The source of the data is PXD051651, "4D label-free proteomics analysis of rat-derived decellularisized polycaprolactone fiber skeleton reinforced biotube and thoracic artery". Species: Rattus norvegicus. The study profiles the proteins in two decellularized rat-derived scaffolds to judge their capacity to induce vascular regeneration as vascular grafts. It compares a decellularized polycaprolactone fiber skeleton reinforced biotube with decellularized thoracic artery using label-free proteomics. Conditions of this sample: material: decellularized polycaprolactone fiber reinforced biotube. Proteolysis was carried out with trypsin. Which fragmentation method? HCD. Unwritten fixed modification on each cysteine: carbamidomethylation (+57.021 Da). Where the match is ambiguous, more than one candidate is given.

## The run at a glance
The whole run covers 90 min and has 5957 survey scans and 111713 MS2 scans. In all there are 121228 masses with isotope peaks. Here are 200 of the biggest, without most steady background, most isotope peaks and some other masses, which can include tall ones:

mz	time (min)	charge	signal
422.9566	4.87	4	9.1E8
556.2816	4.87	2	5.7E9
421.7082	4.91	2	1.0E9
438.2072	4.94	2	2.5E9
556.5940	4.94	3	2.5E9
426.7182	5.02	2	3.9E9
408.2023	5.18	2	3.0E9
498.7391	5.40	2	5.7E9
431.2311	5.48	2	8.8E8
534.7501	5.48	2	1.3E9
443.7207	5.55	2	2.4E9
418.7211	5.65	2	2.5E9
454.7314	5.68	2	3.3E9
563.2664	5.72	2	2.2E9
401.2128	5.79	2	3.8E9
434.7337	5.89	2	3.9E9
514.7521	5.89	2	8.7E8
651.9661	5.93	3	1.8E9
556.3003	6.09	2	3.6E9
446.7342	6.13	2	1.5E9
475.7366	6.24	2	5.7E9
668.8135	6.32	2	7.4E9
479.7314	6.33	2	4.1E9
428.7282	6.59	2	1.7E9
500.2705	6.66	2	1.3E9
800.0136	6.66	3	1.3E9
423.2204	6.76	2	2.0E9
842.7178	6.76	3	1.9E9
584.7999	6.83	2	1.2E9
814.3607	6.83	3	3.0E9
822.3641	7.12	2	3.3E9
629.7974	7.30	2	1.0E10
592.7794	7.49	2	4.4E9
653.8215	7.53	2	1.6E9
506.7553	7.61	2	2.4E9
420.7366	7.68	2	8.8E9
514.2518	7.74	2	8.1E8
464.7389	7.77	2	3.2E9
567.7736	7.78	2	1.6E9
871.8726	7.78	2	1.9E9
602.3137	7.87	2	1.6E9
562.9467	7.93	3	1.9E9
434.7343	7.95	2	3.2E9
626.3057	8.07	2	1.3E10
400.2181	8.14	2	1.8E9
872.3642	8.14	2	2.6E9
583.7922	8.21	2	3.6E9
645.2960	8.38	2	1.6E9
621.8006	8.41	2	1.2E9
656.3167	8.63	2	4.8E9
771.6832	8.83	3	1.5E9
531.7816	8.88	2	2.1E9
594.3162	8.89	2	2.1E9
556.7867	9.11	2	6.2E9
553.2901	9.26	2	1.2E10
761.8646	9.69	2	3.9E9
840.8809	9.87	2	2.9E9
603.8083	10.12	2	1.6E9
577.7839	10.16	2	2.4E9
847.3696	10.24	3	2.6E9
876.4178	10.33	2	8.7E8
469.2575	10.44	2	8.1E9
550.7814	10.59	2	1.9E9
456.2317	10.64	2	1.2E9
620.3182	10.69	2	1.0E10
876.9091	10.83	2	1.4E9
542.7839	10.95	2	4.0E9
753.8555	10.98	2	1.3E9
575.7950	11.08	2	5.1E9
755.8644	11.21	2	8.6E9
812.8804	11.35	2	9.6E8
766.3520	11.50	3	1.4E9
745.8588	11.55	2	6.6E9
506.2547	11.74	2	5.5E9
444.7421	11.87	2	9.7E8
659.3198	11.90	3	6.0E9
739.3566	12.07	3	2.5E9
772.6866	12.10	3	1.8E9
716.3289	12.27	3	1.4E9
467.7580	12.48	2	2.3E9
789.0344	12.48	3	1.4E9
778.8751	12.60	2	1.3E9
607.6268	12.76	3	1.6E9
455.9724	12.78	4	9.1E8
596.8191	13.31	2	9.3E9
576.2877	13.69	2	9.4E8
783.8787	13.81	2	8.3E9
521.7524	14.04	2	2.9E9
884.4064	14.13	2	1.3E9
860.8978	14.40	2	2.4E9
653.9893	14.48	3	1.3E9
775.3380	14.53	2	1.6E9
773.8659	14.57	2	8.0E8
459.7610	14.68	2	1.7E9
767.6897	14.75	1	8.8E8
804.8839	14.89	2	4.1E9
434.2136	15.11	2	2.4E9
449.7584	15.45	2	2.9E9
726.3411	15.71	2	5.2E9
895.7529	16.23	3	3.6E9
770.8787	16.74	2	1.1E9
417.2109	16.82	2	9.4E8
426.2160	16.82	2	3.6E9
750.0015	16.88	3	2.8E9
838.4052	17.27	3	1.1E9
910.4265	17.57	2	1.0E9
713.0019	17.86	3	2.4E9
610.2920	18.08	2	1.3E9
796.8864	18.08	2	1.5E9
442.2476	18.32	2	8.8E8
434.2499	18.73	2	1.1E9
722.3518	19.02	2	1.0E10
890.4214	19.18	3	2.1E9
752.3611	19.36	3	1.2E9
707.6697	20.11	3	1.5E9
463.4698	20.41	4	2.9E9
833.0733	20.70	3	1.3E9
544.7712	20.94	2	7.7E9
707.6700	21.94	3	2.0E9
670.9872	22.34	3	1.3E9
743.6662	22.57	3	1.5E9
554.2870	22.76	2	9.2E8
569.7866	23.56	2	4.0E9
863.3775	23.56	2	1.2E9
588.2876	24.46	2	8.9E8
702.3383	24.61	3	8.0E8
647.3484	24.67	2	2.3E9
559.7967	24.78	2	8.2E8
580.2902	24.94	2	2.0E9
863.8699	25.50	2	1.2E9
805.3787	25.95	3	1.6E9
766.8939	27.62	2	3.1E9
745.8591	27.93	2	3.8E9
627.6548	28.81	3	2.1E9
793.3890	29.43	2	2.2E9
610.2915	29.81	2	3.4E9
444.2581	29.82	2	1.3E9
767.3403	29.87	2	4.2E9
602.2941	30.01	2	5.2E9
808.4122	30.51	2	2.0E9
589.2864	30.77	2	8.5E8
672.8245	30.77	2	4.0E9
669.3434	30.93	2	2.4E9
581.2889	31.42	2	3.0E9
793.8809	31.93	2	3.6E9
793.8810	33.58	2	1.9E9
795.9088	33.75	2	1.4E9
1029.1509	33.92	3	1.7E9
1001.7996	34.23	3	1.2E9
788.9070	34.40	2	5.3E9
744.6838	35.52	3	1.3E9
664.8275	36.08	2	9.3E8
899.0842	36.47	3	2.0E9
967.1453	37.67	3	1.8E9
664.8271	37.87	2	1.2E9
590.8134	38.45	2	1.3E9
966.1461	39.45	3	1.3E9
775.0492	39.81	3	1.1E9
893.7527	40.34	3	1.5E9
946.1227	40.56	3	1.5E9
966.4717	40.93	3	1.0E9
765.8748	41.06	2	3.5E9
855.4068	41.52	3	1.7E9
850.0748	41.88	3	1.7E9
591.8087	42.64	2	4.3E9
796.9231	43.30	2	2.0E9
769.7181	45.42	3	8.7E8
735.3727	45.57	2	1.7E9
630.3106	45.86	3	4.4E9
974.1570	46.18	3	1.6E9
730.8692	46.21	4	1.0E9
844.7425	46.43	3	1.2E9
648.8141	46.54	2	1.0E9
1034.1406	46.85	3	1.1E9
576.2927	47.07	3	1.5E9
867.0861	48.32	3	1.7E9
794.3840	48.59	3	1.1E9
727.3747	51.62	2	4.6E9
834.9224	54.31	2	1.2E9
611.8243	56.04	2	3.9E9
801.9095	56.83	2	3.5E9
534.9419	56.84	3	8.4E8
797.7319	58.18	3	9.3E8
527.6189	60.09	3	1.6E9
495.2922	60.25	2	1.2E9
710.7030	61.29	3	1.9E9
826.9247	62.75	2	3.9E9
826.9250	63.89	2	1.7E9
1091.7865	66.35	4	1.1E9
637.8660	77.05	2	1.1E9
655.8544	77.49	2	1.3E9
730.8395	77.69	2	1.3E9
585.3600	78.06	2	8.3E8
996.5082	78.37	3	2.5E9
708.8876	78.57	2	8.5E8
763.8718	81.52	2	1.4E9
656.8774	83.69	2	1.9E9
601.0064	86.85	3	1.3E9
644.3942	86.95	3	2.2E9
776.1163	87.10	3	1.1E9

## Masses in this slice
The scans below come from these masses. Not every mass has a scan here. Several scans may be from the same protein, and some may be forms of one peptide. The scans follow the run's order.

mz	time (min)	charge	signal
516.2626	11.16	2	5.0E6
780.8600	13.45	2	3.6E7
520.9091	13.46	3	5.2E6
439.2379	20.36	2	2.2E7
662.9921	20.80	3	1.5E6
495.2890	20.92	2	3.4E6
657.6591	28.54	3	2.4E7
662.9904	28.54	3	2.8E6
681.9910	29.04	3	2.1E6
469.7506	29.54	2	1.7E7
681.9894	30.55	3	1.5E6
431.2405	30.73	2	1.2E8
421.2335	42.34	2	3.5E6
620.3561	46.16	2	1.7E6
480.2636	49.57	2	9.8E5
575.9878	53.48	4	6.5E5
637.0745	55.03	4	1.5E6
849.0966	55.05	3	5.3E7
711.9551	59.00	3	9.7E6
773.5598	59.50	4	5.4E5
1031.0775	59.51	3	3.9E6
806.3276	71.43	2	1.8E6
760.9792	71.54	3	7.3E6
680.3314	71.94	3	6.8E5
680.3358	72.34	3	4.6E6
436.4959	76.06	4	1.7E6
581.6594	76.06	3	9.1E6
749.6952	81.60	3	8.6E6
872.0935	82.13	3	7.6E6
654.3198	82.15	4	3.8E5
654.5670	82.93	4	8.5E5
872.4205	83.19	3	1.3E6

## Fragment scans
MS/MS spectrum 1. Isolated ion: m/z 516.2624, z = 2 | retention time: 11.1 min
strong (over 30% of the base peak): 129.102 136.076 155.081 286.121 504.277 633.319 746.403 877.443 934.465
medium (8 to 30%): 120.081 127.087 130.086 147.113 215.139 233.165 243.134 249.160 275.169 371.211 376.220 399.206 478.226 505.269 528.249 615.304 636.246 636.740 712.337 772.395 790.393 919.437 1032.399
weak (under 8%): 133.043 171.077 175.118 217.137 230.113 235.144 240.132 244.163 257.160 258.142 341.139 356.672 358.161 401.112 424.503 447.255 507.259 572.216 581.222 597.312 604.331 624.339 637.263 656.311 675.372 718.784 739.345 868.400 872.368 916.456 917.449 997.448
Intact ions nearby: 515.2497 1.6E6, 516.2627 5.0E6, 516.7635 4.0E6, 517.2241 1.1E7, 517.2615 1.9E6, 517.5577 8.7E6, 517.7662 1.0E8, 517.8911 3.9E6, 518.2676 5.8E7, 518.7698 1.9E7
Ranked matches:
- PGMIEGATQK (0.99)
Protein: Fibrinogen gamma chain (Fgg, P02680)
What each peak is: 147.113 -> y1+; 275.169 -> y2+; 376.220 -> y3+; 447.255 -> y4+; 504.277 -> y5+; 633.319 -> y6+; 746.403 -> y7+; 877.443 -> y8+; 934.465 -> y9+; 155.081 -> b2+; 286.121 -> b3+; 399.206 -> b4+; 528.249 -> b5+; 656.311 -> b7+; 129.102 -> y1-H2O+; 130.086 -> y1-NH3+; 257.160 -> y2-H2O+; 258.142 -> y2-NH3+; 615.304 -> y6-H2O+; 916.456 -> y9-H2O+; 739.345 -> b8-H2O+; 127.087 -> a2+; 371.211 -> a4+; 507.259 -> prec-H2O++; 215.139 -> IE-CO internal; 230.113 -> TQ internal; 243.134 -> IE internal

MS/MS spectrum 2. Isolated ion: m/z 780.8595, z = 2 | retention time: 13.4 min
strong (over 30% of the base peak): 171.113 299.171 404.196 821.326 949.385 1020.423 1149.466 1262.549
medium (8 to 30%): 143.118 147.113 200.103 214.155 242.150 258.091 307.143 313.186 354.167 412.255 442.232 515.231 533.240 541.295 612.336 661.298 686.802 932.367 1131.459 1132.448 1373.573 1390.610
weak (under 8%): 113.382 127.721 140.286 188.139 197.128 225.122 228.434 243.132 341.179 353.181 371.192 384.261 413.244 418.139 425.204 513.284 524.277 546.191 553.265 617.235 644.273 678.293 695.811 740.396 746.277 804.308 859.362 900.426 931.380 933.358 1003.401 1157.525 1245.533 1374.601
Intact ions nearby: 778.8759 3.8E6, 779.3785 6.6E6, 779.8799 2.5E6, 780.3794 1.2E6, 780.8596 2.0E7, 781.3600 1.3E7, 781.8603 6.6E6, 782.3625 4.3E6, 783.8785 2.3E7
Ranked matches:
- VAQLEAQCQEPCK (0.99)
Protein: Fibrinogen gamma chain (Fgg, P02680)
What each peak is: 147.113 -> y1+; 307.143 -> y2+; 404.196 -> y3+; 533.240 -> y4+; 661.298 -> y5+; 821.326 -> y6+; 949.385 -> y7+; 1020.423 -> y8+; 1149.466 -> y9+; 1262.549 -> y10+; 1390.610 -> y11+; 695.811 -> y11++; 171.113 -> b2+; 299.171 -> b3+; 412.255 -> b4+; 541.295 -> b5+; 612.336 -> b6+; 740.396 -> b7+; 900.426 -> b8+; 1157.525 -> b10+; 515.231 -> y4-H2O+; 644.273 -> y5-NH3+; 804.308 -> y6-NH3+; 931.380 -> y7-H2O+; 932.367 -> y7-NH3+; 1003.401 -> y8-NH3+; 1131.459 -> y9-H2O+; 1132.448 -> y9-NH3+; 1245.533 -> y10-NH3+; 1373.573 -> y11-NH3+; 686.802 -> y11-H2O++; 524.277 -> b5-NH3+; 143.118 -> a2+; 384.261 -> a4+; 200.103 -> AQ internal; 214.155 -> QL-CO internal; 225.122 -> LE-H2O internal; 242.150 -> QL internal; 243.132 -> LE internal; 258.091 -> PC internal; 313.186 -> AQL internal; 353.181 -> QLE-H2O internal; 371.192 -> QLE internal; 418.139 -> CQE internal; 442.232 -> AQLE internal

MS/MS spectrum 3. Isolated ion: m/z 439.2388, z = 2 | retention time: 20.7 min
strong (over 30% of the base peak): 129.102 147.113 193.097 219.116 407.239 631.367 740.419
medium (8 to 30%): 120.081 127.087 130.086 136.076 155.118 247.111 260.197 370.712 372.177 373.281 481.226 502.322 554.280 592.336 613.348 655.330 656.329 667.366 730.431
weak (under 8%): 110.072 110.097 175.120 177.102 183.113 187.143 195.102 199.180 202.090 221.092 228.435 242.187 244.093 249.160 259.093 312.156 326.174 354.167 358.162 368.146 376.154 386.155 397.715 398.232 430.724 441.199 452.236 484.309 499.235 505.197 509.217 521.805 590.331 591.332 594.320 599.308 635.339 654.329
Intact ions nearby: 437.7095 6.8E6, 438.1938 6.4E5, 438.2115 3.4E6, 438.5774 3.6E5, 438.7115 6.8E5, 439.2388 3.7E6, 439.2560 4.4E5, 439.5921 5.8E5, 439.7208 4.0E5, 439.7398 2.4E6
Ranked matches:
- M(ox)VEEILK (0.99)
Protein: Fibrinogen gamma chain (Fgg, P02680)
What each peak is: 147.113 -> y1+; 260.197 -> y2+; 373.281 -> y3+; 502.322 -> y4+; 631.367 -> y5+; 730.431 -> y6+; 247.111 -> b2+; 376.154 -> b3+; 505.197 -> b4+; 129.102 -> y1-H2O+; 130.086 -> y1-NH3+; 242.187 -> y2-H2O+; 484.309 -> y4-H2O+; 183.113 -> b2-CH4SO+; 312.156 -> b3-CH4SO+; 441.199 -> b4-CH4SO+; 554.280 -> b5-CH4SO+; 667.366 -> b6-CH4SO+; 219.116 -> a2+; 407.239 -> prec-CH4SO++; 430.724 -> prec-NH3++; 354.167 -> EEI-H2O internal; 358.162 -> VEE internal; 372.177 -> EEI internal

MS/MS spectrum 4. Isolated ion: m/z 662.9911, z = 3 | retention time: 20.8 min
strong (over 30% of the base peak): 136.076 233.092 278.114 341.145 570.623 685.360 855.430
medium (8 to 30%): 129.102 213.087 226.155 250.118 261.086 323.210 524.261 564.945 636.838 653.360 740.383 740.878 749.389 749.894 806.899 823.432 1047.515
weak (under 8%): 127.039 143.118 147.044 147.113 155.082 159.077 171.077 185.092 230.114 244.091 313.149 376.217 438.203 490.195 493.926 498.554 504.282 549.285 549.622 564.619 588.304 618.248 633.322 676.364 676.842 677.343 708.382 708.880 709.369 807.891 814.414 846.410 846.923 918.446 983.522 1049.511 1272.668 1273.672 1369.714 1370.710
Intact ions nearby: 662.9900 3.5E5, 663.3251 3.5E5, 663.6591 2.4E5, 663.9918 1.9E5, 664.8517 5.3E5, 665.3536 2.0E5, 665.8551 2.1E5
Against scan 1, this peptide measures about 955.44 Da heavier. Recurring here: scan 1's y1+, y3+, y5+ and y6+.
Ranked matches:
- YNPDQPPKP(ox)GMIEGATQK (0.60)
- YNPDQPPKPGM(ox)IEGATQK (0.35)
Protein: Fibrinogen gamma chain (Fgg, P02680)
What each peak is, taking the likeliest candidate: 147.113 -> y1+; 376.217 -> y3+; 504.282 -> y5+; 633.322 -> y6+; 1047.515 -> y10+; 524.261 -> y10++; 588.304 -> y11++; 1272.668 -> y12+; 636.838 -> y12++; 1369.714 -> y13+; 685.360 -> y13++; 749.389 -> y14++; 806.899 -> y15++; 855.430 -> y16++; 570.623 -> y16+++; 278.114 -> b2+; 490.195 -> b4+; 618.248 -> b5+; 129.102 -> y1-H2O+; 676.364 -> y13-H2O++; 676.842 -> y13-NH3++; 740.383 -> y14-H2O++; 740.878 -> y14-NH3++; 846.410 -> y16-H2O++; 846.923 -> y16-NH3++; 261.086 -> b2-NH3+; 250.118 -> a2+; 171.077 -> P(ox)G internal; 185.092 -> PD-CO internal; 213.087 -> PD internal; 226.155 -> PK internal; 230.114 -> TQ internal; 244.091 -> DQ internal; 323.210 -> PPK internal; 341.145 -> PDQ internal; 136.076 -> imm Y; 677.343 -> y13-NH3++ 13C; 749.894 -> y14++ 13C; 1273.672 -> y12+ 13C; 1370.710 -> y13+ 13C

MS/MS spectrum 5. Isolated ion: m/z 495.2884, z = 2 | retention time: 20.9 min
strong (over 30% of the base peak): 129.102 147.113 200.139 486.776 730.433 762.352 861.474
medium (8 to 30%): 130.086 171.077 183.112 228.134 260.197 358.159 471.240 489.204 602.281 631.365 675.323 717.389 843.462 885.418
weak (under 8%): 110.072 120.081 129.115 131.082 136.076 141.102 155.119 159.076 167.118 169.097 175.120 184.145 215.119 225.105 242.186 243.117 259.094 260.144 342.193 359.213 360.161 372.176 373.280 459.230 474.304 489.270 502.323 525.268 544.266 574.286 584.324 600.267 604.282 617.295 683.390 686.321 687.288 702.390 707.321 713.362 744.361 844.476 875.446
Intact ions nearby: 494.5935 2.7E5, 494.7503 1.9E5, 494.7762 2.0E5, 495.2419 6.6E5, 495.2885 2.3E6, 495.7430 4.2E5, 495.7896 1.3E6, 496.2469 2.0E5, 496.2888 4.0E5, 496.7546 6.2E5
Against scan 3, this peptide measures about 112.10 Da heavier. The peaks in common include scan 3's y1+, y2+, y3+, y4+, y5+ and y6+. Shifted by that mass: that scan's b2+ to 359.213 (b3+ here), b4+ to 617.295 (b5+ here).
Ranked matches:
- KMVEEILK (0.99)
Protein: Fibrinogen gamma chain (Fgg, P02680)
What each peak is: 147.113 -> y1+; 260.197 -> y2+; 373.280 -> y3+; 502.323 -> y4+; 631.365 -> y5+; 730.433 -> y6+; 861.474 -> y7+; 260.144 -> b2+; 359.213 -> b3+; 617.295 -> b5+; 843.462 -> b7+; 129.102 -> y1-H2O+; 130.086 -> y1-NH3+; 242.186 -> y2-H2O+; 243.117 -> b2-NH3+; 600.267 -> b5-NH3+; 486.776 -> prec-NH3++; 259.094 -> EE internal; 358.159 -> VEE internal; 360.161 -> MVE internal; 372.176 -> EEI internal; 489.204 -> MVEE internal

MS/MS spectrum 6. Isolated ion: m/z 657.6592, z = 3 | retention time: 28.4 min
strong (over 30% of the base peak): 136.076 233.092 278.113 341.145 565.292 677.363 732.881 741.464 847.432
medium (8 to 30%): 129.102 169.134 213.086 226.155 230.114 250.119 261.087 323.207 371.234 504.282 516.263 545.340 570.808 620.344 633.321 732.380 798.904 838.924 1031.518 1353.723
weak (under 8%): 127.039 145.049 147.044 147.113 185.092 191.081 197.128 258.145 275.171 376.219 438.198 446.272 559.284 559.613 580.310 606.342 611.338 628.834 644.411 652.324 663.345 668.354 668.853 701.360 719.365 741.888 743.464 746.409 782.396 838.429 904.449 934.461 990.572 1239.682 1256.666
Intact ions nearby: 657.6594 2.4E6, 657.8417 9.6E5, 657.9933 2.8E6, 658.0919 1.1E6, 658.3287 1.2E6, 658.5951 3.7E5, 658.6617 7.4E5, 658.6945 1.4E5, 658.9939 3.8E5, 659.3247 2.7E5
Against scan 1, this peptide measures about 939.45 Da heavier. Recurring here: scan 1's y1+, y2+, y3+, y5+, y6+, y7+ and y9+.
Ranked matches:
- YNPDQPPKPGMIEGATQK (0.99)
Protein: Fibrinogen gamma chain (Fgg, P02680)
What each peak is: 147.113 -> y1+; 275.171 -> y2+; 376.219 -> y3+; 504.282 -> y5+; 633.321 -> y6+; 746.409 -> y7+; 934.461 -> y9+; 1031.518 -> y10+; 516.263 -> y10++; 580.310 -> y11++; 1256.666 -> y12+; 628.834 -> y12++; 1353.723 -> y13+; 677.363 -> y13++; 798.904 -> y15++; 847.432 -> y16++; 565.292 -> y16+++; 904.449 -> y17++; 278.113 -> b2+; 129.102 -> y1-H2O+; 258.145 -> y2-NH3+; 668.354 -> y13-H2O++; 668.853 -> y13-NH3++; 732.380 -> y14-H2O++; 732.881 -> y14-NH3++; 838.429 -> y16-H2O++; 838.924 -> y16-NH3++; 261.087 -> b2-NH3+; 250.119 -> a2+; 185.092 -> PD-CO internal; 213.086 -> PD internal; 226.155 -> PK internal; 230.114 -> TQ internal; 323.207 -> PPK internal; 341.145 -> PDQ internal; 438.198 -> PDQP internal; 663.345 -> PDQPPK internal; 136.076 -> imm Y

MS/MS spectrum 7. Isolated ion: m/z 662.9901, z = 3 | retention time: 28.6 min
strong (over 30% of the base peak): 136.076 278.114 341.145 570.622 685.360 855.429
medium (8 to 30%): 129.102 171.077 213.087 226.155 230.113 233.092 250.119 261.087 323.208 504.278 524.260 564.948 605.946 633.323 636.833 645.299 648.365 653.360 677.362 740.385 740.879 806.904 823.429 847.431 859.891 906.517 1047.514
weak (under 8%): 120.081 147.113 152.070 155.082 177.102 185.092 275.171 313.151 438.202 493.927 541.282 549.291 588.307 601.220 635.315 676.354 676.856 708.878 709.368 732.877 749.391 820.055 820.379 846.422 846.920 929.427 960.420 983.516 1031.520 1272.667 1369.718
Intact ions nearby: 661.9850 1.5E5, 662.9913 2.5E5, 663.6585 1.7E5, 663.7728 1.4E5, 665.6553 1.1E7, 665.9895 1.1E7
Compared with scan 6, the neutral mass is about 15.99 Da heavier. The peaks in common include that scan's b2+, y1+, y2+, y5+ and y6+. Moved by the same mass, divided by the ion's charge: that scan's y10+ to 1047.514, y10++ to 524.260, y11++ to 588.307, y12+ to 1272.667, y12++ to 636.833.
Ranked matches:
- YNPDQPPKP(ox)GMIEGATQK (0.80)
- YNPDQPPKPGM(ox)IEGATQK (0.20)
Protein: Fibrinogen gamma chain (Fgg, P02680)
What each peak is, taking the likeliest candidate: 147.113 -> y1+; 275.171 -> y2+; 504.278 -> y5+; 633.323 -> y6+; 1047.514 -> y10+; 524.260 -> y10++; 588.307 -> y11++; 1272.667 -> y12+; 636.833 -> y12++; 1369.718 -> y13+; 685.360 -> y13++; 749.391 -> y14++; 806.904 -> y15++; 855.429 -> y16++; 570.622 -> y16+++; 278.114 -> b2+; 129.102 -> y1-H2O+; 676.354 -> y13-H2O++; 740.385 -> y14-H2O++; 740.879 -> y14-NH3++; 846.422 -> y16-H2O++; 846.920 -> y16-NH3++; 261.087 -> b2-NH3+; 601.220 -> b5-NH3+; 250.119 -> a2+; 171.077 -> P(ox)G internal; 185.092 -> PD-CO internal; 213.087 -> PD internal; 226.155 -> PK internal; 230.113 -> TQ internal; 323.208 -> PPK internal; 341.145 -> PDQ internal; 136.076 -> imm Y; 676.856 -> y13-H2O++ 13C

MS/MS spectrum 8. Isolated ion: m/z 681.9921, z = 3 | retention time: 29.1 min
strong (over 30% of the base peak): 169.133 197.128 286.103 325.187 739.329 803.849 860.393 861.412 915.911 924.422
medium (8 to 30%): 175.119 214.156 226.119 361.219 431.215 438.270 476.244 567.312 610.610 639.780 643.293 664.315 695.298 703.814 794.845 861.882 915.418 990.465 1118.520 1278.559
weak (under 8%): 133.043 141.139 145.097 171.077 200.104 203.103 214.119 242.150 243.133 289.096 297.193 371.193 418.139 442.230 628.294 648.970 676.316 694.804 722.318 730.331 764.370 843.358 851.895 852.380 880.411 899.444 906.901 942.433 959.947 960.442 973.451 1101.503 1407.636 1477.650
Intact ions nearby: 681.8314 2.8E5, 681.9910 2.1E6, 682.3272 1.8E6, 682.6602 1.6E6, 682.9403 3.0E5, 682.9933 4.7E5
Ranked matches:
- (+26)-VAQLEAQCQEPCKDSVR (0.80)
- another sequence or form (0.20)
Protein: Fibrinogen gamma chain (Fgg, P02680), if the peptide is right
What each peak is: 175.119 -> y1+; 361.219 -> y3+; 476.244 -> y4+; 764.370 -> y6+; 431.215 -> y7++; 990.465 -> y8+; 1118.520 -> y9+; 1278.559 -> y10+; 639.780 -> y10++; 703.814 -> y11++; 1477.650 -> y12+; 739.329 -> y12++; 803.849 -> y13++; 860.393 -> y14++; 924.422 -> y15++; 959.947 -> y16++; 197.128 -> b2+; 325.187 -> b3+; 438.270 -> b4+; 567.312 -> b5+; 1101.503 -> y9-NH3+; 694.804 -> y11-H2O++; 695.298 -> y11-NH3++; 730.331 -> y12-H2O++; 794.845 -> y13-H2O++; 915.418 -> y15-H2O++; 915.911 -> y15-NH3++; 169.133 -> a2+; 297.193 -> a3+; 676.316 -> prec-NH3+++; 200.104 -> AQ internal; 214.156 -> QL-CO internal; 242.150 -> QL internal; 243.133 -> LE internal; 289.096 -> QC internal; 371.193 -> QLE internal; 418.139 -> CQE internal; 442.230 -> AQLE internal; 133.043 -> imm C(cam); 960.442 -> y16++ 13C

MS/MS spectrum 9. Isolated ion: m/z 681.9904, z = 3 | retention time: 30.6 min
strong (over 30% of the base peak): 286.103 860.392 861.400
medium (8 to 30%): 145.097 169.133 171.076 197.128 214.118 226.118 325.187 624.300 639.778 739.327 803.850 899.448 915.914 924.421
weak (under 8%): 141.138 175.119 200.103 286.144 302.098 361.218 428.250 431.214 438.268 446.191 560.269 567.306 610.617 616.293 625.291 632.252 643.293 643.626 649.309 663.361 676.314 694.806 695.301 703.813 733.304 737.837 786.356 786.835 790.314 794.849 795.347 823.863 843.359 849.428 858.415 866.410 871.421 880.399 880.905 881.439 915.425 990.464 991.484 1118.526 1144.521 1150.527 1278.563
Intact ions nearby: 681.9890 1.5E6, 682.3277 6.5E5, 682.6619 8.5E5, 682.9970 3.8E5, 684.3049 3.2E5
Ranked matches:
- (+26)-VAQLEAQCQEPCKDSVR (0.85)
- another sequence or form (0.15)
Protein: Fibrinogen gamma chain (Fgg, P02680)
What each peak is: 175.119 -> y1+; 361.218 -> y3+; 431.214 -> y7++; 990.464 -> y8+; 1118.526 -> y9+; 1278.563 -> y10+; 639.778 -> y10++; 703.813 -> y11++; 739.327 -> y12++; 803.850 -> y13++; 860.392 -> y14++; 924.421 -> y15++; 197.128 -> b2+; 325.187 -> b3+; 438.268 -> b4+; 567.306 -> b5+; 694.806 -> y11-H2O++; 695.301 -> y11-NH3++; 794.849 -> y13-H2O++; 795.347 -> y13-NH3++; 915.425 -> y15-H2O++; 915.914 -> y15-NH3++; 169.133 -> a2+; 676.314 -> prec-NH3+++; 200.103 -> AQ internal

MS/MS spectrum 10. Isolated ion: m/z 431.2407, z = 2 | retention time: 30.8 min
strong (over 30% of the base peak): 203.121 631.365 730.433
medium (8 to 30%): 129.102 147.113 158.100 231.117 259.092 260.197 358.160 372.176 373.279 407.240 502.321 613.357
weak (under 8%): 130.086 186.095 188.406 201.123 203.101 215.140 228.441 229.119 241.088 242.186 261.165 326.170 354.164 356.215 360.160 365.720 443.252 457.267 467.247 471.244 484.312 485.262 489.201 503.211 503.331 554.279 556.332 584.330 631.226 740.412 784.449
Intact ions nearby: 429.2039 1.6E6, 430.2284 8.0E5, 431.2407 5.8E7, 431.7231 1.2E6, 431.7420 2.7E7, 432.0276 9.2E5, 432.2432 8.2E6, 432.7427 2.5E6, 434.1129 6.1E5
Against scan 3, the neutral mass is about 16.00 Da lighter. Recurring here: scan 3's y1+, y2+, y3+, y4+, y5+ and y6+. Moved by the same mass: that scan's b2+ to 231.117, b3+ to 360.160, b4+ to 489.201.
Ranked matches:
- MVEEILK (0.99)
Protein: Fibrinogen gamma chain (Fgg, P02680)
What each peak is: 147.113 -> y1+; 260.197 -> y2+; 373.279 -> y3+; 502.321 -> y4+; 631.365 -> y5+; 730.433 -> y6+; 365.720 -> y6++; 231.117 -> b2+; 360.160 -> b3+; 489.201 -> b4+; 129.102 -> y1-H2O+; 130.086 -> y1-NH3+; 242.186 -> y2-H2O+; 484.312 -> y4-H2O+; 613.357 -> y5-H2O+; 203.121 -> a2+; 201.123 -> VE-CO internal; 229.119 -> VE internal; 259.092 -> EE internal; 354.164 -> EEI-H2O internal; 356.215 -> EIL internal; 358.160 -> VEE internal; 372.176 -> EEI internal; 471.244 -> VEEI internal; 485.262 -> EEIL internal

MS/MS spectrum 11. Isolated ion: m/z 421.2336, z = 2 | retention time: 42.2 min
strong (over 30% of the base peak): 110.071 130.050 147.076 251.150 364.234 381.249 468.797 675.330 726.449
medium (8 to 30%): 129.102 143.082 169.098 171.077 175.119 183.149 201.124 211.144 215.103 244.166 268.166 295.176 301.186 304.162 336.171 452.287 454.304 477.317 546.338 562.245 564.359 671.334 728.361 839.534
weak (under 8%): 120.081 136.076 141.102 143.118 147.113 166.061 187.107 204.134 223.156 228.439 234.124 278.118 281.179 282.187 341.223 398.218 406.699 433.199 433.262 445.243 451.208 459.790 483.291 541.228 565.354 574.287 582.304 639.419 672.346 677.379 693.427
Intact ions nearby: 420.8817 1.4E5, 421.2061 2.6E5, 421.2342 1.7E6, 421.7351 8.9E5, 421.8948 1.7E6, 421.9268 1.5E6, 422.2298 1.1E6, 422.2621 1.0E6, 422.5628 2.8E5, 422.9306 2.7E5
Ranked matches:
- IHLISMQ (0.98)
Protein: Fibrinogen gamma chain (Fgg, P02680)
What each peak is: 147.076 -> y1+; 278.118 -> y2+; 251.150 -> b2+; 364.234 -> b3+; 477.317 -> b4+; 130.050 -> y1-NH3+; 574.287 -> y5-NH3+; 546.338 -> b5-H2O+; 677.379 -> b6-H2O+; 223.156 -> a2+; 110.071 -> imm H

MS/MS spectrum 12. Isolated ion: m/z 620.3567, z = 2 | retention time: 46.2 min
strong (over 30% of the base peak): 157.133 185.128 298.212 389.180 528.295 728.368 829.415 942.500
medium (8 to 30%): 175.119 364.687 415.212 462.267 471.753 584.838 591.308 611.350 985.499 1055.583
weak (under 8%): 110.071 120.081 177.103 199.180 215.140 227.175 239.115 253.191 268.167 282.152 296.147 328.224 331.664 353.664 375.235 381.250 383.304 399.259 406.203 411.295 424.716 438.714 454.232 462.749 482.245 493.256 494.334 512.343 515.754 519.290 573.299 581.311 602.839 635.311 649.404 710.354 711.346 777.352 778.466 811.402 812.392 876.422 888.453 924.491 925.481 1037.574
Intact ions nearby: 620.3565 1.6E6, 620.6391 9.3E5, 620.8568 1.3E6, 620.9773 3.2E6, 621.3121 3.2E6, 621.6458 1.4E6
Ranked matches:
- ALLLTHESSIR (0.99)
Protein: Fibrinogen gamma chain (Fgg, P02680)
What each peak is: 175.119 -> y1+; 375.235 -> y3+; 462.267 -> y4+; 591.308 -> y5+; 728.368 -> y6+; 364.687 -> y6++; 829.415 -> y7+; 415.212 -> y7++; 942.500 -> y8+; 471.753 -> y8++; 1055.583 -> y9+; 528.295 -> y9++; 584.838 -> y10++; 185.128 -> b2+; 298.212 -> b3+; 411.295 -> b4+; 512.343 -> b5+; 649.404 -> b6+; 573.299 -> y5-H2O+; 710.354 -> y6-H2O+; 711.346 -> y6-NH3+; 811.402 -> y7-H2O+; 812.392 -> y7-NH3+; 406.203 -> y7-H2O++; 924.491 -> y8-H2O+; 925.481 -> y8-NH3+; 462.749 -> y8-H2O++; 1037.574 -> y9-H2O+; 519.290 -> y9-H2O++; 494.334 -> b5-H2O+; 157.133 -> a2+; 383.304 -> a4+; 611.350 -> prec-H2O++; 199.180 -> LL-CO internal; 215.140 -> LT internal; 227.175 -> LL internal; 239.115 -> TH internal; 328.224 -> LLT internal; 110.071 -> imm H

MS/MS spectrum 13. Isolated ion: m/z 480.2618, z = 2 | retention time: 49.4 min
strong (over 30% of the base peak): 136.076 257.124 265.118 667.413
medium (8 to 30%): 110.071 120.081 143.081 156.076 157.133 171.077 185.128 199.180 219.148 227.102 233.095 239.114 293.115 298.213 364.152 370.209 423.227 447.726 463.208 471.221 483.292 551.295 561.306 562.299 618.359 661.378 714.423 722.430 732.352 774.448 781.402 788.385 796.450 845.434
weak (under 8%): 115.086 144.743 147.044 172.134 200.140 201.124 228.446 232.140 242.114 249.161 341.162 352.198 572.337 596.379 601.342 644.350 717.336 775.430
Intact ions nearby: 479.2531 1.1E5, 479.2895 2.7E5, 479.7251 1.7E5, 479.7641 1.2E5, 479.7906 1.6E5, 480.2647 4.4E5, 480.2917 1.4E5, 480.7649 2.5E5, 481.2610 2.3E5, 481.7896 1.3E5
Ranked matches:
- YEALLLTH (0.99)
Protein: Fibrinogen gamma chain (Fgg, P02680)
What each peak is: 156.076 -> y1+; 257.124 -> y2+; 370.209 -> y3+; 483.292 -> y4+; 596.379 -> y5+; 667.413 -> y6+; 796.450 -> y7+; 293.115 -> b2+; 364.152 -> b3+; 239.114 -> y2-H2O+; 352.198 -> y3-H2O+; 265.118 -> a2+; 157.133 -> AL-CO internal; 185.128 -> AL internal; 298.213 -> ALL internal; 110.071 -> imm H; 136.076 -> imm Y

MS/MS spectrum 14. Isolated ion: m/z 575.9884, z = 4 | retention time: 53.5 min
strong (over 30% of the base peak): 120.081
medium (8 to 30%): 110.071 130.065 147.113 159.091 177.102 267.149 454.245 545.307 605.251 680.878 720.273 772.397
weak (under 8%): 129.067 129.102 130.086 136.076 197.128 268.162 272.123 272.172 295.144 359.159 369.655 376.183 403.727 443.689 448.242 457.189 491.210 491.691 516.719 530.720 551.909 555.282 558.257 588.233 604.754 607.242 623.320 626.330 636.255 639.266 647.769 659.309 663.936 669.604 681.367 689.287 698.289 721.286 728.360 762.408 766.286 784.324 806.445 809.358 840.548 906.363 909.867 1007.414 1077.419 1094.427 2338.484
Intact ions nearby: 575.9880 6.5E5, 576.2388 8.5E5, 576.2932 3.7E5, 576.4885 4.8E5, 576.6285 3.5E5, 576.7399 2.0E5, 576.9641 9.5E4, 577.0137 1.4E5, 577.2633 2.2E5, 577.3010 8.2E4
Ranked matches:
- FFTSHN(deam)GMHFSTWDNDNDK (0.90)
Protein: Fibrinogen gamma chain (Fgg, P02680)
What each peak is: 147.113 -> y1+; 376.183 -> y3+; 491.210 -> y4+; 605.251 -> y5+; 720.273 -> y6+; 906.363 -> y7+; 1007.414 -> y8+; 1094.427 -> y9+; 909.867 -> y15++; 669.604 -> y17+++; 1077.419 -> y18++; 295.144 -> b2+; 530.720 -> b9++; 647.769 -> b11++; 698.289 -> b12++; 129.102 -> y1-H2O+; 130.086 -> y1-NH3+; 359.159 -> y3-NH3+; 588.233 -> y5-NH3+; 639.266 -> b11-NH3++; 689.287 -> b12-H2O++; 267.149 -> a2+; 110.071 -> imm H; 120.081 -> imm F; 159.091 -> imm W

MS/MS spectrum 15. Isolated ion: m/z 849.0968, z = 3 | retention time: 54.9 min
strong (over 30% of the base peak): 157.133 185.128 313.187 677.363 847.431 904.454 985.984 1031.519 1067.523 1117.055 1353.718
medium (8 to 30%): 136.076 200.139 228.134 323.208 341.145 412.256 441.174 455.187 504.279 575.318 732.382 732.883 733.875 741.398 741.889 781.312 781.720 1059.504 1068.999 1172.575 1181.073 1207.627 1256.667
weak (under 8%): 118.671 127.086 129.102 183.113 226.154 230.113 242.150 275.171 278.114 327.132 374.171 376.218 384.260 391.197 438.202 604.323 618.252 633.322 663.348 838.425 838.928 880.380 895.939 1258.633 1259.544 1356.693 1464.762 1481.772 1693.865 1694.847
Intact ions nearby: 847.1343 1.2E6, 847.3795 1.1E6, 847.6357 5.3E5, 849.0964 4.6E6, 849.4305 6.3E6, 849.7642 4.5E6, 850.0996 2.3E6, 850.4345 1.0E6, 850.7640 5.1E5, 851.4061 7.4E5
Against scan 6, this peptide measures about 574.31 Da heavier. Shared peaks include scan 6's y5+, y6+, y10+, y12+, y13+, y13++, y16++ and y17++.
Ranked matches:
- AIQVYYNPDQPPKPGMIEGATQK (0.99)
Protein: Fibrinogen gamma chain (Fgg, P02680)
What each peak is: 275.171 -> y2+; 376.218 -> y3+; 504.279 -> y5+; 633.322 -> y6+; 1031.519 -> y10+; 1256.667 -> y12+; 1353.718 -> y13+; 677.363 -> y13++; 1481.772 -> y14+; 741.398 -> y14++; 1693.865 -> y16+; 847.431 -> y16++; 904.454 -> y17++; 985.984 -> y18++; 1067.523 -> y19++; 1117.055 -> y20++; 1181.073 -> y21++; 185.128 -> b2+; 313.187 -> b3+; 412.256 -> b4+; 575.318 -> b5+; 129.102 -> y1-H2O+; 1464.762 -> y14-NH3+; 732.382 -> y14-H2O++; 732.883 -> y14-NH3++; 838.425 -> y16-H2O++; 895.939 -> y17-NH3++; 1172.575 -> y21-NH3++; 157.133 -> a2+; 384.260 -> a4+; 200.139 -> QV-CO internal; 226.154 -> PK internal; 228.134 -> QV internal; 230.113 -> TQ internal; 242.150 -> IQ internal; 278.114 -> YN internal; 323.208 -> PPK internal; 327.132 -> YY internal; 341.145 -> PDQ internal; 391.197 -> QVY internal; 441.174 -> YYN internal; 455.187 -> NPDQ internal; 663.348 -> PDQPPK internal; 136.076 -> imm Y; 838.928 -> y16-H2O++ 13C

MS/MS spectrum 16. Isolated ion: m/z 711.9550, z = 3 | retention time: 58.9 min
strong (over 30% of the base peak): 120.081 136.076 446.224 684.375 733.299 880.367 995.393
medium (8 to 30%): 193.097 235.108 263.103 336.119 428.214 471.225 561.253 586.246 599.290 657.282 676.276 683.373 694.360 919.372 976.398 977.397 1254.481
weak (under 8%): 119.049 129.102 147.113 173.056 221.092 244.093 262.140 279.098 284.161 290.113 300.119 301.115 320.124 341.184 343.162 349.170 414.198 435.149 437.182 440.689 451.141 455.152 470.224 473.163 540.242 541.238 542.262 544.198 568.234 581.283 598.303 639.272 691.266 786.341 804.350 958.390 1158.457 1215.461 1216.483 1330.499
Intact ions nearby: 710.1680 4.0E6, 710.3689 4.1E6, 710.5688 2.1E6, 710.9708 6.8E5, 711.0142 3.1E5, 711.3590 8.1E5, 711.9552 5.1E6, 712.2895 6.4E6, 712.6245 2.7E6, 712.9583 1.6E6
Ranked matches:
- IGGDAGDAFDGYDFGDDPSDK (0.99)
Protein: Fibrinogen gamma chain (Fgg, P02680)
What each peak is: 147.113 -> y1+; 262.140 -> y2+; 349.170 -> y3+; 446.224 -> y4+; 561.253 -> y5+; 676.276 -> y6+; 733.299 -> y7+; 880.367 -> y8+; 440.689 -> y8++; 995.393 -> y9+; 1158.457 -> y10+; 1215.461 -> y11+; 1330.499 -> y12+; 343.162 -> b4+; 414.198 -> b5+; 471.225 -> b6+; 586.246 -> b7+; 657.282 -> b8+; 804.350 -> b9+; 919.372 -> b10+; 976.398 -> b11+; 1254.481 -> b13+; 129.102 -> y1-H2O+; 428.214 -> y4-H2O+; 977.397 -> y9-H2O+; 568.234 -> b7-H2O+; 639.272 -> b8-H2O+; 786.341 -> b9-H2O+; 958.390 -> b11-H2O+; 173.056 -> GD internal; 193.097 -> GY-CO internal; 221.092 -> GY internal; 235.108 -> FD-CO internal; 244.093 -> GDA internal; 263.103 -> FD internal; 279.098 -> YD internal; 300.119 -> DPS internal; 301.115 -> GGDA internal; 320.124 -> FDG internal; 336.119 -> DGY internal; 435.149 -> DFGD internal; 451.141 -> DGYD internal; 120.081 -> imm F; 136.076 -> imm Y

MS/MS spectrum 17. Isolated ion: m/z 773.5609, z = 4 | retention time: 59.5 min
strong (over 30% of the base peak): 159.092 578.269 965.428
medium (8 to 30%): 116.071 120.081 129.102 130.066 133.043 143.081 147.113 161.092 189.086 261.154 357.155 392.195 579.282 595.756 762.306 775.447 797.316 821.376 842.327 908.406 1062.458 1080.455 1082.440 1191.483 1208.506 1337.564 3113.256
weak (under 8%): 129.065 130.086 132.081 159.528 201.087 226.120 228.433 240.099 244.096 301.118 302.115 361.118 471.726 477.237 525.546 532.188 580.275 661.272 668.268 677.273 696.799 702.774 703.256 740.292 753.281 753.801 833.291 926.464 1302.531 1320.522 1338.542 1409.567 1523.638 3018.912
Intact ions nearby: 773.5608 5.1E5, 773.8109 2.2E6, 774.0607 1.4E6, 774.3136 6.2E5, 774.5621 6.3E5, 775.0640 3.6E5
Ranked matches:
- STWDNDNDKFEGNCAEQDGSGWWMNK (0.99)
Protein: Fibrinogen gamma chain (Fgg, P02680)
What each peak is: 147.113 -> y1+; 261.154 -> y2+; 392.195 -> y3+; 578.269 -> y4+; 821.376 -> y6+; 908.406 -> y7+; 965.428 -> y8+; 1080.455 -> y9+; 1208.506 -> y10+; 1337.564 -> y11+; 189.086 -> b2+; 833.291 -> b7+; 1409.567 -> b12+; 762.306 -> b13++; 842.327 -> b14++; 129.102 -> y1-H2O+; 130.086 -> y1-NH3+; 1062.458 -> y9-H2O+; 1191.483 -> y10-NH3+; 595.756 -> y10-H2O++; 1320.522 -> y11-NH3+; 357.155 -> b3-H2O+; 668.268 -> b11-NH3++; 753.801 -> b13-NH3++; 161.092 -> a2+; 201.087 -> AE internal; 302.115 -> WD internal; 361.118 -> CAE internal; 120.081 -> imm F; 133.043 -> imm C(cam); 159.092 -> imm W

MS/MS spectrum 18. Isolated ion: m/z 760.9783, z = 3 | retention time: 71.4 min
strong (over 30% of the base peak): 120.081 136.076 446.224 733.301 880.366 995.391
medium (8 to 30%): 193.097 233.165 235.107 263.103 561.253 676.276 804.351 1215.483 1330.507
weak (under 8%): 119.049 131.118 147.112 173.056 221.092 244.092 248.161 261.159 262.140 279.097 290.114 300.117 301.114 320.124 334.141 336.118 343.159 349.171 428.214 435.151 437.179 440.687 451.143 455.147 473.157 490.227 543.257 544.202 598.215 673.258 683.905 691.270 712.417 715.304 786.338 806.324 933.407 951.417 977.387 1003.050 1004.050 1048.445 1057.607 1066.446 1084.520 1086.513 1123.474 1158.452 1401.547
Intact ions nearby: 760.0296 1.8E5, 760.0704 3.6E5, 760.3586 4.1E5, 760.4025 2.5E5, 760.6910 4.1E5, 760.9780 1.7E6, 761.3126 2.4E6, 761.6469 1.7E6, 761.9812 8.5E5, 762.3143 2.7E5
Relative to scan 16, the neutral mass is about 147.07 Da heavier. The peaks in common include scan 16's y5+, y6+, y8+, y8++, y9+, y10+, y11+ and y12+. Shifted by that mass: that scan's b4+ to 490.227 (b5+ here), b8+ to 804.351 (b9+ here), b9+ to 951.417 (b10+ here), b10+ to 1066.446 (b11+ here), b11+ to 1123.474 (b12+ here).
Ranked matches:
- FIGGDAGDAFDGYDFGDDPSDK (0.99)
Protein: Fibrinogen gamma chain (Fgg, P02680)
What each peak is: 147.112 -> y1+; 262.140 -> y2+; 349.171 -> y3+; 446.224 -> y4+; 561.253 -> y5+; 676.276 -> y6+; 880.366 -> y8+; 440.687 -> y8++; 995.391 -> y9+; 1158.452 -> y10+; 1215.483 -> y11+; 1330.507 -> y12+; 261.159 -> b2+; 490.227 -> b5+; 804.351 -> b9+; 951.417 -> b10+; 1066.446 -> b11+; 1123.474 -> b12+; 1401.547 -> b14+; 428.214 -> y4-H2O+; 977.387 -> y9-H2O+; 543.257 -> b6-H2O+; 715.304 -> b8-H2O+; 786.338 -> b9-H2O+; 933.407 -> b10-H2O+; 1048.445 -> b11-H2O+; 233.165 -> a2+; 173.056 -> GD internal; 193.097 -> GY-CO internal; 221.092 -> GY internal; 235.107 -> FD-CO internal; 244.092 -> GDA internal; 263.103 -> FD internal; 279.097 -> YD internal; 300.117 -> DPS internal; 301.114 -> GGDA internal; 320.124 -> FDG internal; 334.141 -> DAF internal; 336.118 -> DGY internal; 343.159 -> IGGD internal; 435.151 -> DFGD internal; 451.143 -> DGYD internal; 120.081 -> imm F; 136.076 -> imm Y

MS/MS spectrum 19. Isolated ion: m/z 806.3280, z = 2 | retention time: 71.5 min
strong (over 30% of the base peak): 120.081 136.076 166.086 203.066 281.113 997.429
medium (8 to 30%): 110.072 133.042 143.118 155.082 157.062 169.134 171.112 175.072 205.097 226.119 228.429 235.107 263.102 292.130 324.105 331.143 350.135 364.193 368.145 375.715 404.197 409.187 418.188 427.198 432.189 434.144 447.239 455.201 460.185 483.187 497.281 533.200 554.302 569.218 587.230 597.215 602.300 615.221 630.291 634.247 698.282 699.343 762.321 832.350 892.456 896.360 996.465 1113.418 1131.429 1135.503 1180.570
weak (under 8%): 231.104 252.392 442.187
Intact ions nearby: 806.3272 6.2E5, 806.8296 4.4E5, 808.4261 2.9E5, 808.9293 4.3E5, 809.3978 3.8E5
Ranked matches:
- FGSYCPTTCGISDF (0.99)
Protein: Fibrinogen gamma chain (Fgg, P02680)
What each peak is: 166.086 -> y1+; 281.113 -> y2+; 368.145 -> y3+; 698.282 -> y6+; 997.429 -> y9+; 205.097 -> b2+; 292.130 -> b3+; 615.221 -> b5+; 1131.429 -> b10+; 263.102 -> y2-H2O+; 350.135 -> y3-H2O+; 597.215 -> b5-H2O+; 896.360 -> b8-H2O+; 1113.418 -> b10-H2O+; 587.230 -> a5+; 143.118 -> GI-CO internal; 171.112 -> GI internal; 175.072 -> SD-CO internal; 203.066 -> SD internal; 331.143 -> CGI internal; 432.189 -> TCGI internal; 460.185 -> CPTT internal; 630.291 -> PTTCGI internal; 120.081 -> imm F; 133.042 -> imm C(cam); 136.076 -> imm Y

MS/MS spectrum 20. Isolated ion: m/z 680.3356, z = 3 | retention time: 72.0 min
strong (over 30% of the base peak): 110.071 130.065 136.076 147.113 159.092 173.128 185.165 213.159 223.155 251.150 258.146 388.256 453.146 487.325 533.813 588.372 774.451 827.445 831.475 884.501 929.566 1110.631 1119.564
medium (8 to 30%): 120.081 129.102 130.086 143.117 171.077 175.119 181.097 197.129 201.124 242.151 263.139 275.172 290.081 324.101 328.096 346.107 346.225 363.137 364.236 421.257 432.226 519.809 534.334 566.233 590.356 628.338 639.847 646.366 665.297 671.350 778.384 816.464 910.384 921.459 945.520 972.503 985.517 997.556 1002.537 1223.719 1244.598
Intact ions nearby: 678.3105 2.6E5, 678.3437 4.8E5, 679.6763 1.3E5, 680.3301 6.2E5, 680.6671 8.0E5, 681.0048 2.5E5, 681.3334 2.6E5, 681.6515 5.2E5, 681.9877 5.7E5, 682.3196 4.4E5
Ranked matches:
- LVYCEIDGSGNGWTVLQK (0.99)
Protein: Fibrinogen gamma chain (Fgg, P02680)
What each peak is: 147.113 -> y1+; 275.172 -> y2+; 388.256 -> y3+; 487.325 -> y4+; 588.372 -> y5+; 774.451 -> y6+; 831.475 -> y7+; 945.520 -> y8+; 1002.537 -> y9+; 213.159 -> b2+; 665.297 -> b5+; 778.384 -> b6+; 129.102 -> y1-H2O+; 130.086 -> y1-NH3+; 258.146 -> y2-NH3+; 985.517 -> y9-NH3+; 1244.598 -> y12-NH3+; 185.165 -> a2+; 453.146 -> YCE internal; 136.076 -> imm Y; 159.092 -> imm W

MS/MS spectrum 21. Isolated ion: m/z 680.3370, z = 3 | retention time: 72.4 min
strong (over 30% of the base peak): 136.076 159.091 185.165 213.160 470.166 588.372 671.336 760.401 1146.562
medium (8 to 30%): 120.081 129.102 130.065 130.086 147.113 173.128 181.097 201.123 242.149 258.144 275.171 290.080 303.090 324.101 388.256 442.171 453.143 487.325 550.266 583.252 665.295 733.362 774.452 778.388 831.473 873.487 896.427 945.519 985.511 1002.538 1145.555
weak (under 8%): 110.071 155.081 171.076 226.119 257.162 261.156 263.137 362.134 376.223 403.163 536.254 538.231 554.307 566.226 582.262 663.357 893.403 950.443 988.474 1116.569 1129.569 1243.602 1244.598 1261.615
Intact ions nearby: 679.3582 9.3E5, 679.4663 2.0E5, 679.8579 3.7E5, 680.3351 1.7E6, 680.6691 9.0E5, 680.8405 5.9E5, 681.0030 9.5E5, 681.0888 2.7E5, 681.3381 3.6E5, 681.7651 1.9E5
Same precursor as scan 20 and at about the same time. Shared peaks include scan 20's y2+, y3+, y4+, y5+, y6+, y7+, y8+ and y9+.
Ranked matches:
- LVYCEIDGSGNGWTVLQK (0.99)
Protein: Fibrinogen gamma chain (Fgg, P02680)
What each peak is: 147.113 -> y1+; 275.171 -> y2+; 388.256 -> y3+; 487.325 -> y4+; 588.372 -> y5+; 774.452 -> y6+; 831.473 -> y7+; 945.519 -> y8+; 1002.538 -> y9+; 1261.615 -> y12+; 213.160 -> b2+; 376.223 -> b3+; 536.254 -> b4+; 665.295 -> b5+; 778.388 -> b6+; 893.403 -> b7+; 129.102 -> y1-H2O+; 130.086 -> y1-NH3+; 257.162 -> y2-H2O+; 258.144 -> y2-NH3+; 985.511 -> y9-NH3+; 1129.569 -> y11-NH3+; 1243.602 -> y12-H2O+; 1244.598 -> y12-NH3+; 185.165 -> a2+; 173.128 -> TV-CO internal; 201.123 -> TV internal; 242.149 -> LQ internal; 263.137 -> VY internal; 290.080 -> CE internal; 324.101 -> YC internal; 403.163 -> CEI internal; 453.143 -> YCE internal; 566.226 -> YCEI internal; 136.076 -> imm Y; 159.091 -> imm W

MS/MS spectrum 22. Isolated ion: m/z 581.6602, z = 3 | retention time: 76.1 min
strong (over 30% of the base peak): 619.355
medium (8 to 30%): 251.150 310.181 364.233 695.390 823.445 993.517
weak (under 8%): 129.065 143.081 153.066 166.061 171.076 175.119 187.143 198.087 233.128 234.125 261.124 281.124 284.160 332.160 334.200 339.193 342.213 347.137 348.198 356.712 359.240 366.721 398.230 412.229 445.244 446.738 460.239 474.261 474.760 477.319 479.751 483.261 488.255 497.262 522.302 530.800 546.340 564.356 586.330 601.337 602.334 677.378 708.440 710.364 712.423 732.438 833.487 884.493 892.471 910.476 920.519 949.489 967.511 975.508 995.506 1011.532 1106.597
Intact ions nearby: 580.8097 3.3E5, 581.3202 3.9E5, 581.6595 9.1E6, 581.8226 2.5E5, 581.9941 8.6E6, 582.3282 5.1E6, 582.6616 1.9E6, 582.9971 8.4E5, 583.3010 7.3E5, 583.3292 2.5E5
Against scan 11, the neutral mass is about 901.51 Da heavier. The peaks in common include that scan's b2+, b3+ and b4+.
Ranked matches:
- IHLISMQSTIPYALR (0.99)
Protein: Fibrinogen gamma chain (Fgg, P02680)
What each peak is: 175.119 -> y1+; 359.240 -> y3+; 522.302 -> y4+; 619.355 -> y5+; 310.181 -> y5++; 732.438 -> y6+; 366.721 -> y6++; 833.487 -> y7+; 920.519 -> y8+; 251.150 -> b2+; 364.233 -> b3+; 477.319 -> b4+; 695.390 -> b6+; 348.198 -> b6++; 823.445 -> b7+; 412.229 -> b7++; 910.476 -> b8+; 1011.532 -> b9+; 342.213 -> y3-NH3+; 602.334 -> y5-NH3+; 546.340 -> b5-H2O+; 677.378 -> b6-H2O+; 339.193 -> b6-H2O++; 892.471 -> b8-H2O+; 446.738 -> b8-H2O++; 993.517 -> b9-H2O+; 497.262 -> b9-H2O++; 1106.597 -> b10-H2O+; 233.128 -> PY-CO internal; 261.124 -> PY internal; 332.160 -> PYA internal; 347.137 -> SMQ internal; 445.244 -> IPYA internal

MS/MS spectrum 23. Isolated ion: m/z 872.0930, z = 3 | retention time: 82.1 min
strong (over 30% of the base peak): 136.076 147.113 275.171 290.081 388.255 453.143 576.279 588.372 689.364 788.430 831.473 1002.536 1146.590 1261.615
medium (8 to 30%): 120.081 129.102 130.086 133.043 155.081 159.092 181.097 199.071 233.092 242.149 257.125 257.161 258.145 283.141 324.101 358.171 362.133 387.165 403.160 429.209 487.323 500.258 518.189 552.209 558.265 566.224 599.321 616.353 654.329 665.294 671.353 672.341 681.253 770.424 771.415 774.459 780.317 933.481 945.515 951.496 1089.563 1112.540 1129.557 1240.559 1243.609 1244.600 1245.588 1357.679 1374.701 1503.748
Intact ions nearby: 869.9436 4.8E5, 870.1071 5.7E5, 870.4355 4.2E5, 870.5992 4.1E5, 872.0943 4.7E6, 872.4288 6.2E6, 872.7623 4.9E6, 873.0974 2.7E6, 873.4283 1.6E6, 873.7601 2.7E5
Against scan 21, this peptide measures about 575.27 Da heavier. Recurring here: scan 21's y2+, y3+, y4+, y5+, y7+, y8+, y9+ and y12+. Moved by the same mass: that scan's b2+ to 788.430 (b7+ here), b3+ to 951.496 (b8+ here), b5+ to 1240.559 (b10+ here).
Ranked matches:
- ATQQFLVYCEIDGSGNGWTVLQK (0.99)
Protein: Fibrinogen gamma chain (Fgg, P02680)
What each peak is: 147.113 -> y1+; 275.171 -> y2+; 388.255 -> y3+; 487.323 -> y4+; 588.372 -> y5+; 831.473 -> y7+; 945.515 -> y8+; 1002.536 -> y9+; 1089.563 -> y10+; 1146.590 -> y11+; 1261.615 -> y12+; 1374.701 -> y13+; 1503.748 -> y14+; 429.209 -> b4+; 576.279 -> b5+; 689.364 -> b6+; 788.430 -> b7+; 951.496 -> b8+; 1240.559 -> b10+; 129.102 -> y1-H2O+; 130.086 -> y1-NH3+; 257.161 -> y2-H2O+; 258.145 -> y2-NH3+; 1129.557 -> y11-NH3+; 1243.609 -> y12-H2O+; 1244.600 -> y12-NH3+; 1357.679 -> y13-NH3+; 155.081 -> b2-H2O+; 283.141 -> b3-H2O+; 558.265 -> b5-H2O+; 671.353 -> b6-H2O+; 672.341 -> b6-NH3+; 770.424 -> b7-H2O+; 933.481 -> b8-H2O+; 242.149 -> LQ internal; 257.125 -> QQ internal; 290.081 -> CE internal; 324.101 -> YC internal; 358.171 -> TQQ internal; 453.143 -> YCE internal; 518.189 -> CEID internal; 552.209 -> VYCE internal; 566.224 -> YCEI internal; 120.081 -> imm F; 133.043 -> imm C(cam); 136.076 -> imm Y; 159.092 -> imm W

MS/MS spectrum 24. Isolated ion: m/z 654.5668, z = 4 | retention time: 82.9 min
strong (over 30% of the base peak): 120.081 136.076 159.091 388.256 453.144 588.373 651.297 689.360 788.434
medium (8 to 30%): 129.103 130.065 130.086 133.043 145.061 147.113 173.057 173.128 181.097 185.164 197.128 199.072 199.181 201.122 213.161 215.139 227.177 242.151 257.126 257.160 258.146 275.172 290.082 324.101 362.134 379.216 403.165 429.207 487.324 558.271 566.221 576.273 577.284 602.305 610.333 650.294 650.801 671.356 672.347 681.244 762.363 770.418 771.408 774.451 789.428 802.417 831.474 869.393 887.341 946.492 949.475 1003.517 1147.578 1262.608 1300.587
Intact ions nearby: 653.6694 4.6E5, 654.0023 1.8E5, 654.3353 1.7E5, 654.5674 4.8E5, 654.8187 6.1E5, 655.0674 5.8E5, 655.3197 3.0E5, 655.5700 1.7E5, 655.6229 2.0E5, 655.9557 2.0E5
Relative to scan 23, this peptide measures about 0.98 Da heavier. Recurring here: scan 23's b6+, b7+, y1+, y2+, y3+, y4+, y5+ and y7+. Moved by the same mass: that scan's y8+ to 946.492, y9+ to 1003.517, y11+ to 1147.578, y12+ to 1262.608.
Ranked matches:
- ATQQFLVYCEIDGSGN(deam)GWTVLQK (0.98)
Protein: Fibrinogen gamma chain (Fgg, P02680)
What each peak is: 147.113 -> y1+; 275.172 -> y2+; 388.256 -> y3+; 487.324 -> y4+; 588.373 -> y5+; 774.451 -> y6+; 831.474 -> y7+; 946.492 -> y8+; 1003.517 -> y9+; 1147.578 -> y11+; 1262.608 -> y12+; 429.207 -> b4+; 576.273 -> b5+; 689.360 -> b6+; 788.434 -> b7+; 129.103 -> y1-H2O+; 130.086 -> y1-NH3+; 257.160 -> y2-H2O+; 258.146 -> y2-NH3+; 379.216 -> y6-NH3++; 558.271 -> b5-H2O+; 671.356 -> b6-H2O+; 770.418 -> b7-H2O+; 771.408 -> b7-NH3+; 145.061 -> GS internal; 173.057 -> DG internal; 173.128 -> TV-CO internal; 185.164 -> LV-CO internal; 201.122 -> TV internal; 213.161 -> LV internal; 242.151 -> LQ internal; 257.126 -> QQ internal; 290.082 -> CE internal; 324.101 -> YC internal; 403.165 -> CEI internal; 453.144 -> YCE internal; 120.081 -> imm F; 133.043 -> imm C(cam); 136.076 -> imm Y; 159.091 -> imm W

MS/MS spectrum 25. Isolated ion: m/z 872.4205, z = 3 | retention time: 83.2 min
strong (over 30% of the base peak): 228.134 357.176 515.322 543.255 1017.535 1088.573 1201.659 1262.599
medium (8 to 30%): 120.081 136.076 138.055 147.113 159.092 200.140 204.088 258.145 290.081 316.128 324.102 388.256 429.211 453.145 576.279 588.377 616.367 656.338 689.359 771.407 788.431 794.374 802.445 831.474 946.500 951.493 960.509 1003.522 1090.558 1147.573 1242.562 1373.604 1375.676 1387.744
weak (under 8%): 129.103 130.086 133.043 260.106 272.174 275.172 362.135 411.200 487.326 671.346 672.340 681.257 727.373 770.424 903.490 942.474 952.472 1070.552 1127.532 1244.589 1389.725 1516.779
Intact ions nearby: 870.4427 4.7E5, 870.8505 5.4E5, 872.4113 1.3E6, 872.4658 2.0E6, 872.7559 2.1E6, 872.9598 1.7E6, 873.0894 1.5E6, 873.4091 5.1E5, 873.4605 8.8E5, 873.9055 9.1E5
The same neutral mass as scan 24, in a different charge state and at about the same time. Recurring here: scan 24's y3+, y4+, y5+, y7+, y8+, y9+, y11+ and y12+.
Ranked matches:
- ATQQFLVYCEIDGSGN(deam)GWTVLQK (0.99)
Protein: Fibrinogen gamma chain (Fgg, P02680)
What each peak is: 147.113 -> y1+; 275.172 -> y2+; 388.256 -> y3+; 487.326 -> y4+; 588.377 -> y5+; 831.474 -> y7+; 946.500 -> y8+; 1003.522 -> y9+; 1090.558 -> y10+; 1147.573 -> y11+; 1262.599 -> y12+; 1375.676 -> y13+; 429.211 -> b4+; 576.279 -> b5+; 689.359 -> b6+; 788.431 -> b7+; 951.493 -> b8+; 129.103 -> y1-H2O+; 130.086 -> y1-NH3+; 258.145 -> y2-NH3+; 1244.589 -> y12-H2O+; 411.200 -> b4-H2O+; 671.346 -> b6-H2O+; 672.340 -> b6-NH3+; 770.424 -> b7-H2O+; 771.407 -> b7-NH3+; 453.145 -> YCE internal; 120.081 -> imm F; 133.043 -> imm C(cam); 136.076 -> imm Y; 159.092 -> imm W

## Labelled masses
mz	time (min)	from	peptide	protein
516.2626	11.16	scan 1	PGMIEGATQK	Fgg
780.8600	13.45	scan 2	VAQLEAQCQEPCK	Fgg
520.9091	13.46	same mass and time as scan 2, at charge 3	VAQLEAQCQEPCK	Fgg
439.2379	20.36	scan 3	M(ox)VEEILK	Fgg
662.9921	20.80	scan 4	YNPDQPPKP(ox)GMIEGATQK (site uncertain)	Fgg
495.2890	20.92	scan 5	KMVEEILK	Fgg
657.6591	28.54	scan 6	YNPDQPPKPGMIEGATQK	Fgg
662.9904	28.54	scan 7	YNPDQPPKP(ox)GMIEGATQK (site uncertain)	Fgg
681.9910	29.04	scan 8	(+26)-VAQLEAQCQEPCKDSVR (uncertain)	Fgg, if the peptide is right
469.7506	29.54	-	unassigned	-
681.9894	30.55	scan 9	(+26)-VAQLEAQCQEPCKDSVR	Fgg
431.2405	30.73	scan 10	MVEEILK	Fgg
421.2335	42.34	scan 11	IHLISMQ	Fgg
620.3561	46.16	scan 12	ALLLTHESSIR	Fgg
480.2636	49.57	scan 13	YEALLLTH	Fgg
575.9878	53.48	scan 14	FFTSHN(deam)GMHFSTWDNDNDK	Fgg
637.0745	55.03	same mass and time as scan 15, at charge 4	AIQVYYNPDQPPKPGMIEGATQK	Fgg
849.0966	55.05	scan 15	AIQVYYNPDQPPKPGMIEGATQK	Fgg
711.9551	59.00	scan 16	IGGDAGDAFDGYDFGDDPSDK	Fgg
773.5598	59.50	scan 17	STWDNDNDKFEGNCAEQDGSGWWMNK	Fgg
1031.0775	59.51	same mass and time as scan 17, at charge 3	STWDNDNDKFEGNCAEQDGSGWWMNK	Fgg
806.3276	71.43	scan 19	FGSYCPTTCGISDF	Fgg
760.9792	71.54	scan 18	FIGGDAGDAFDGYDFGDDPSDK	Fgg
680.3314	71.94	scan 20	LVYCEIDGSGNGWTVLQK	Fgg
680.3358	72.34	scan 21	LVYCEIDGSGNGWTVLQK	Fgg
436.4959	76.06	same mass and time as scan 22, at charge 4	IHLISMQSTIPYALR	Fgg
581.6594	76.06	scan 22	IHLISMQSTIPYALR	Fgg
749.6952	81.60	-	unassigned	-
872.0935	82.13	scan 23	ATQQFLVYCEIDGSGNGWTVLQK	Fgg
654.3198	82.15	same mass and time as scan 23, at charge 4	ATQQFLVYCEIDGSGNGWTVLQK	Fgg
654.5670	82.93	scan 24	ATQQFLVYCEIDGSGN(deam)GWTVLQK	Fgg
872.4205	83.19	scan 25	ATQQFLVYCEIDGSGN(deam)GWTVLQK	Fgg

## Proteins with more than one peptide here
- Scans 1, 2, 3, 4, 5, 6, 7, 9, 10, 11, 12, 13, 14, 15, 16, 17, 18, 19, 20, 21, 22, 23, 24 and 25: 18 peptides of Fibrinogen gamma chain (Fgg, P02680). These scans cover residues 41-54, 89-111, 114-134, 154-170, 200-222, 259-273 and 307-364 of its 445 residues. Scan 8 may belong here too.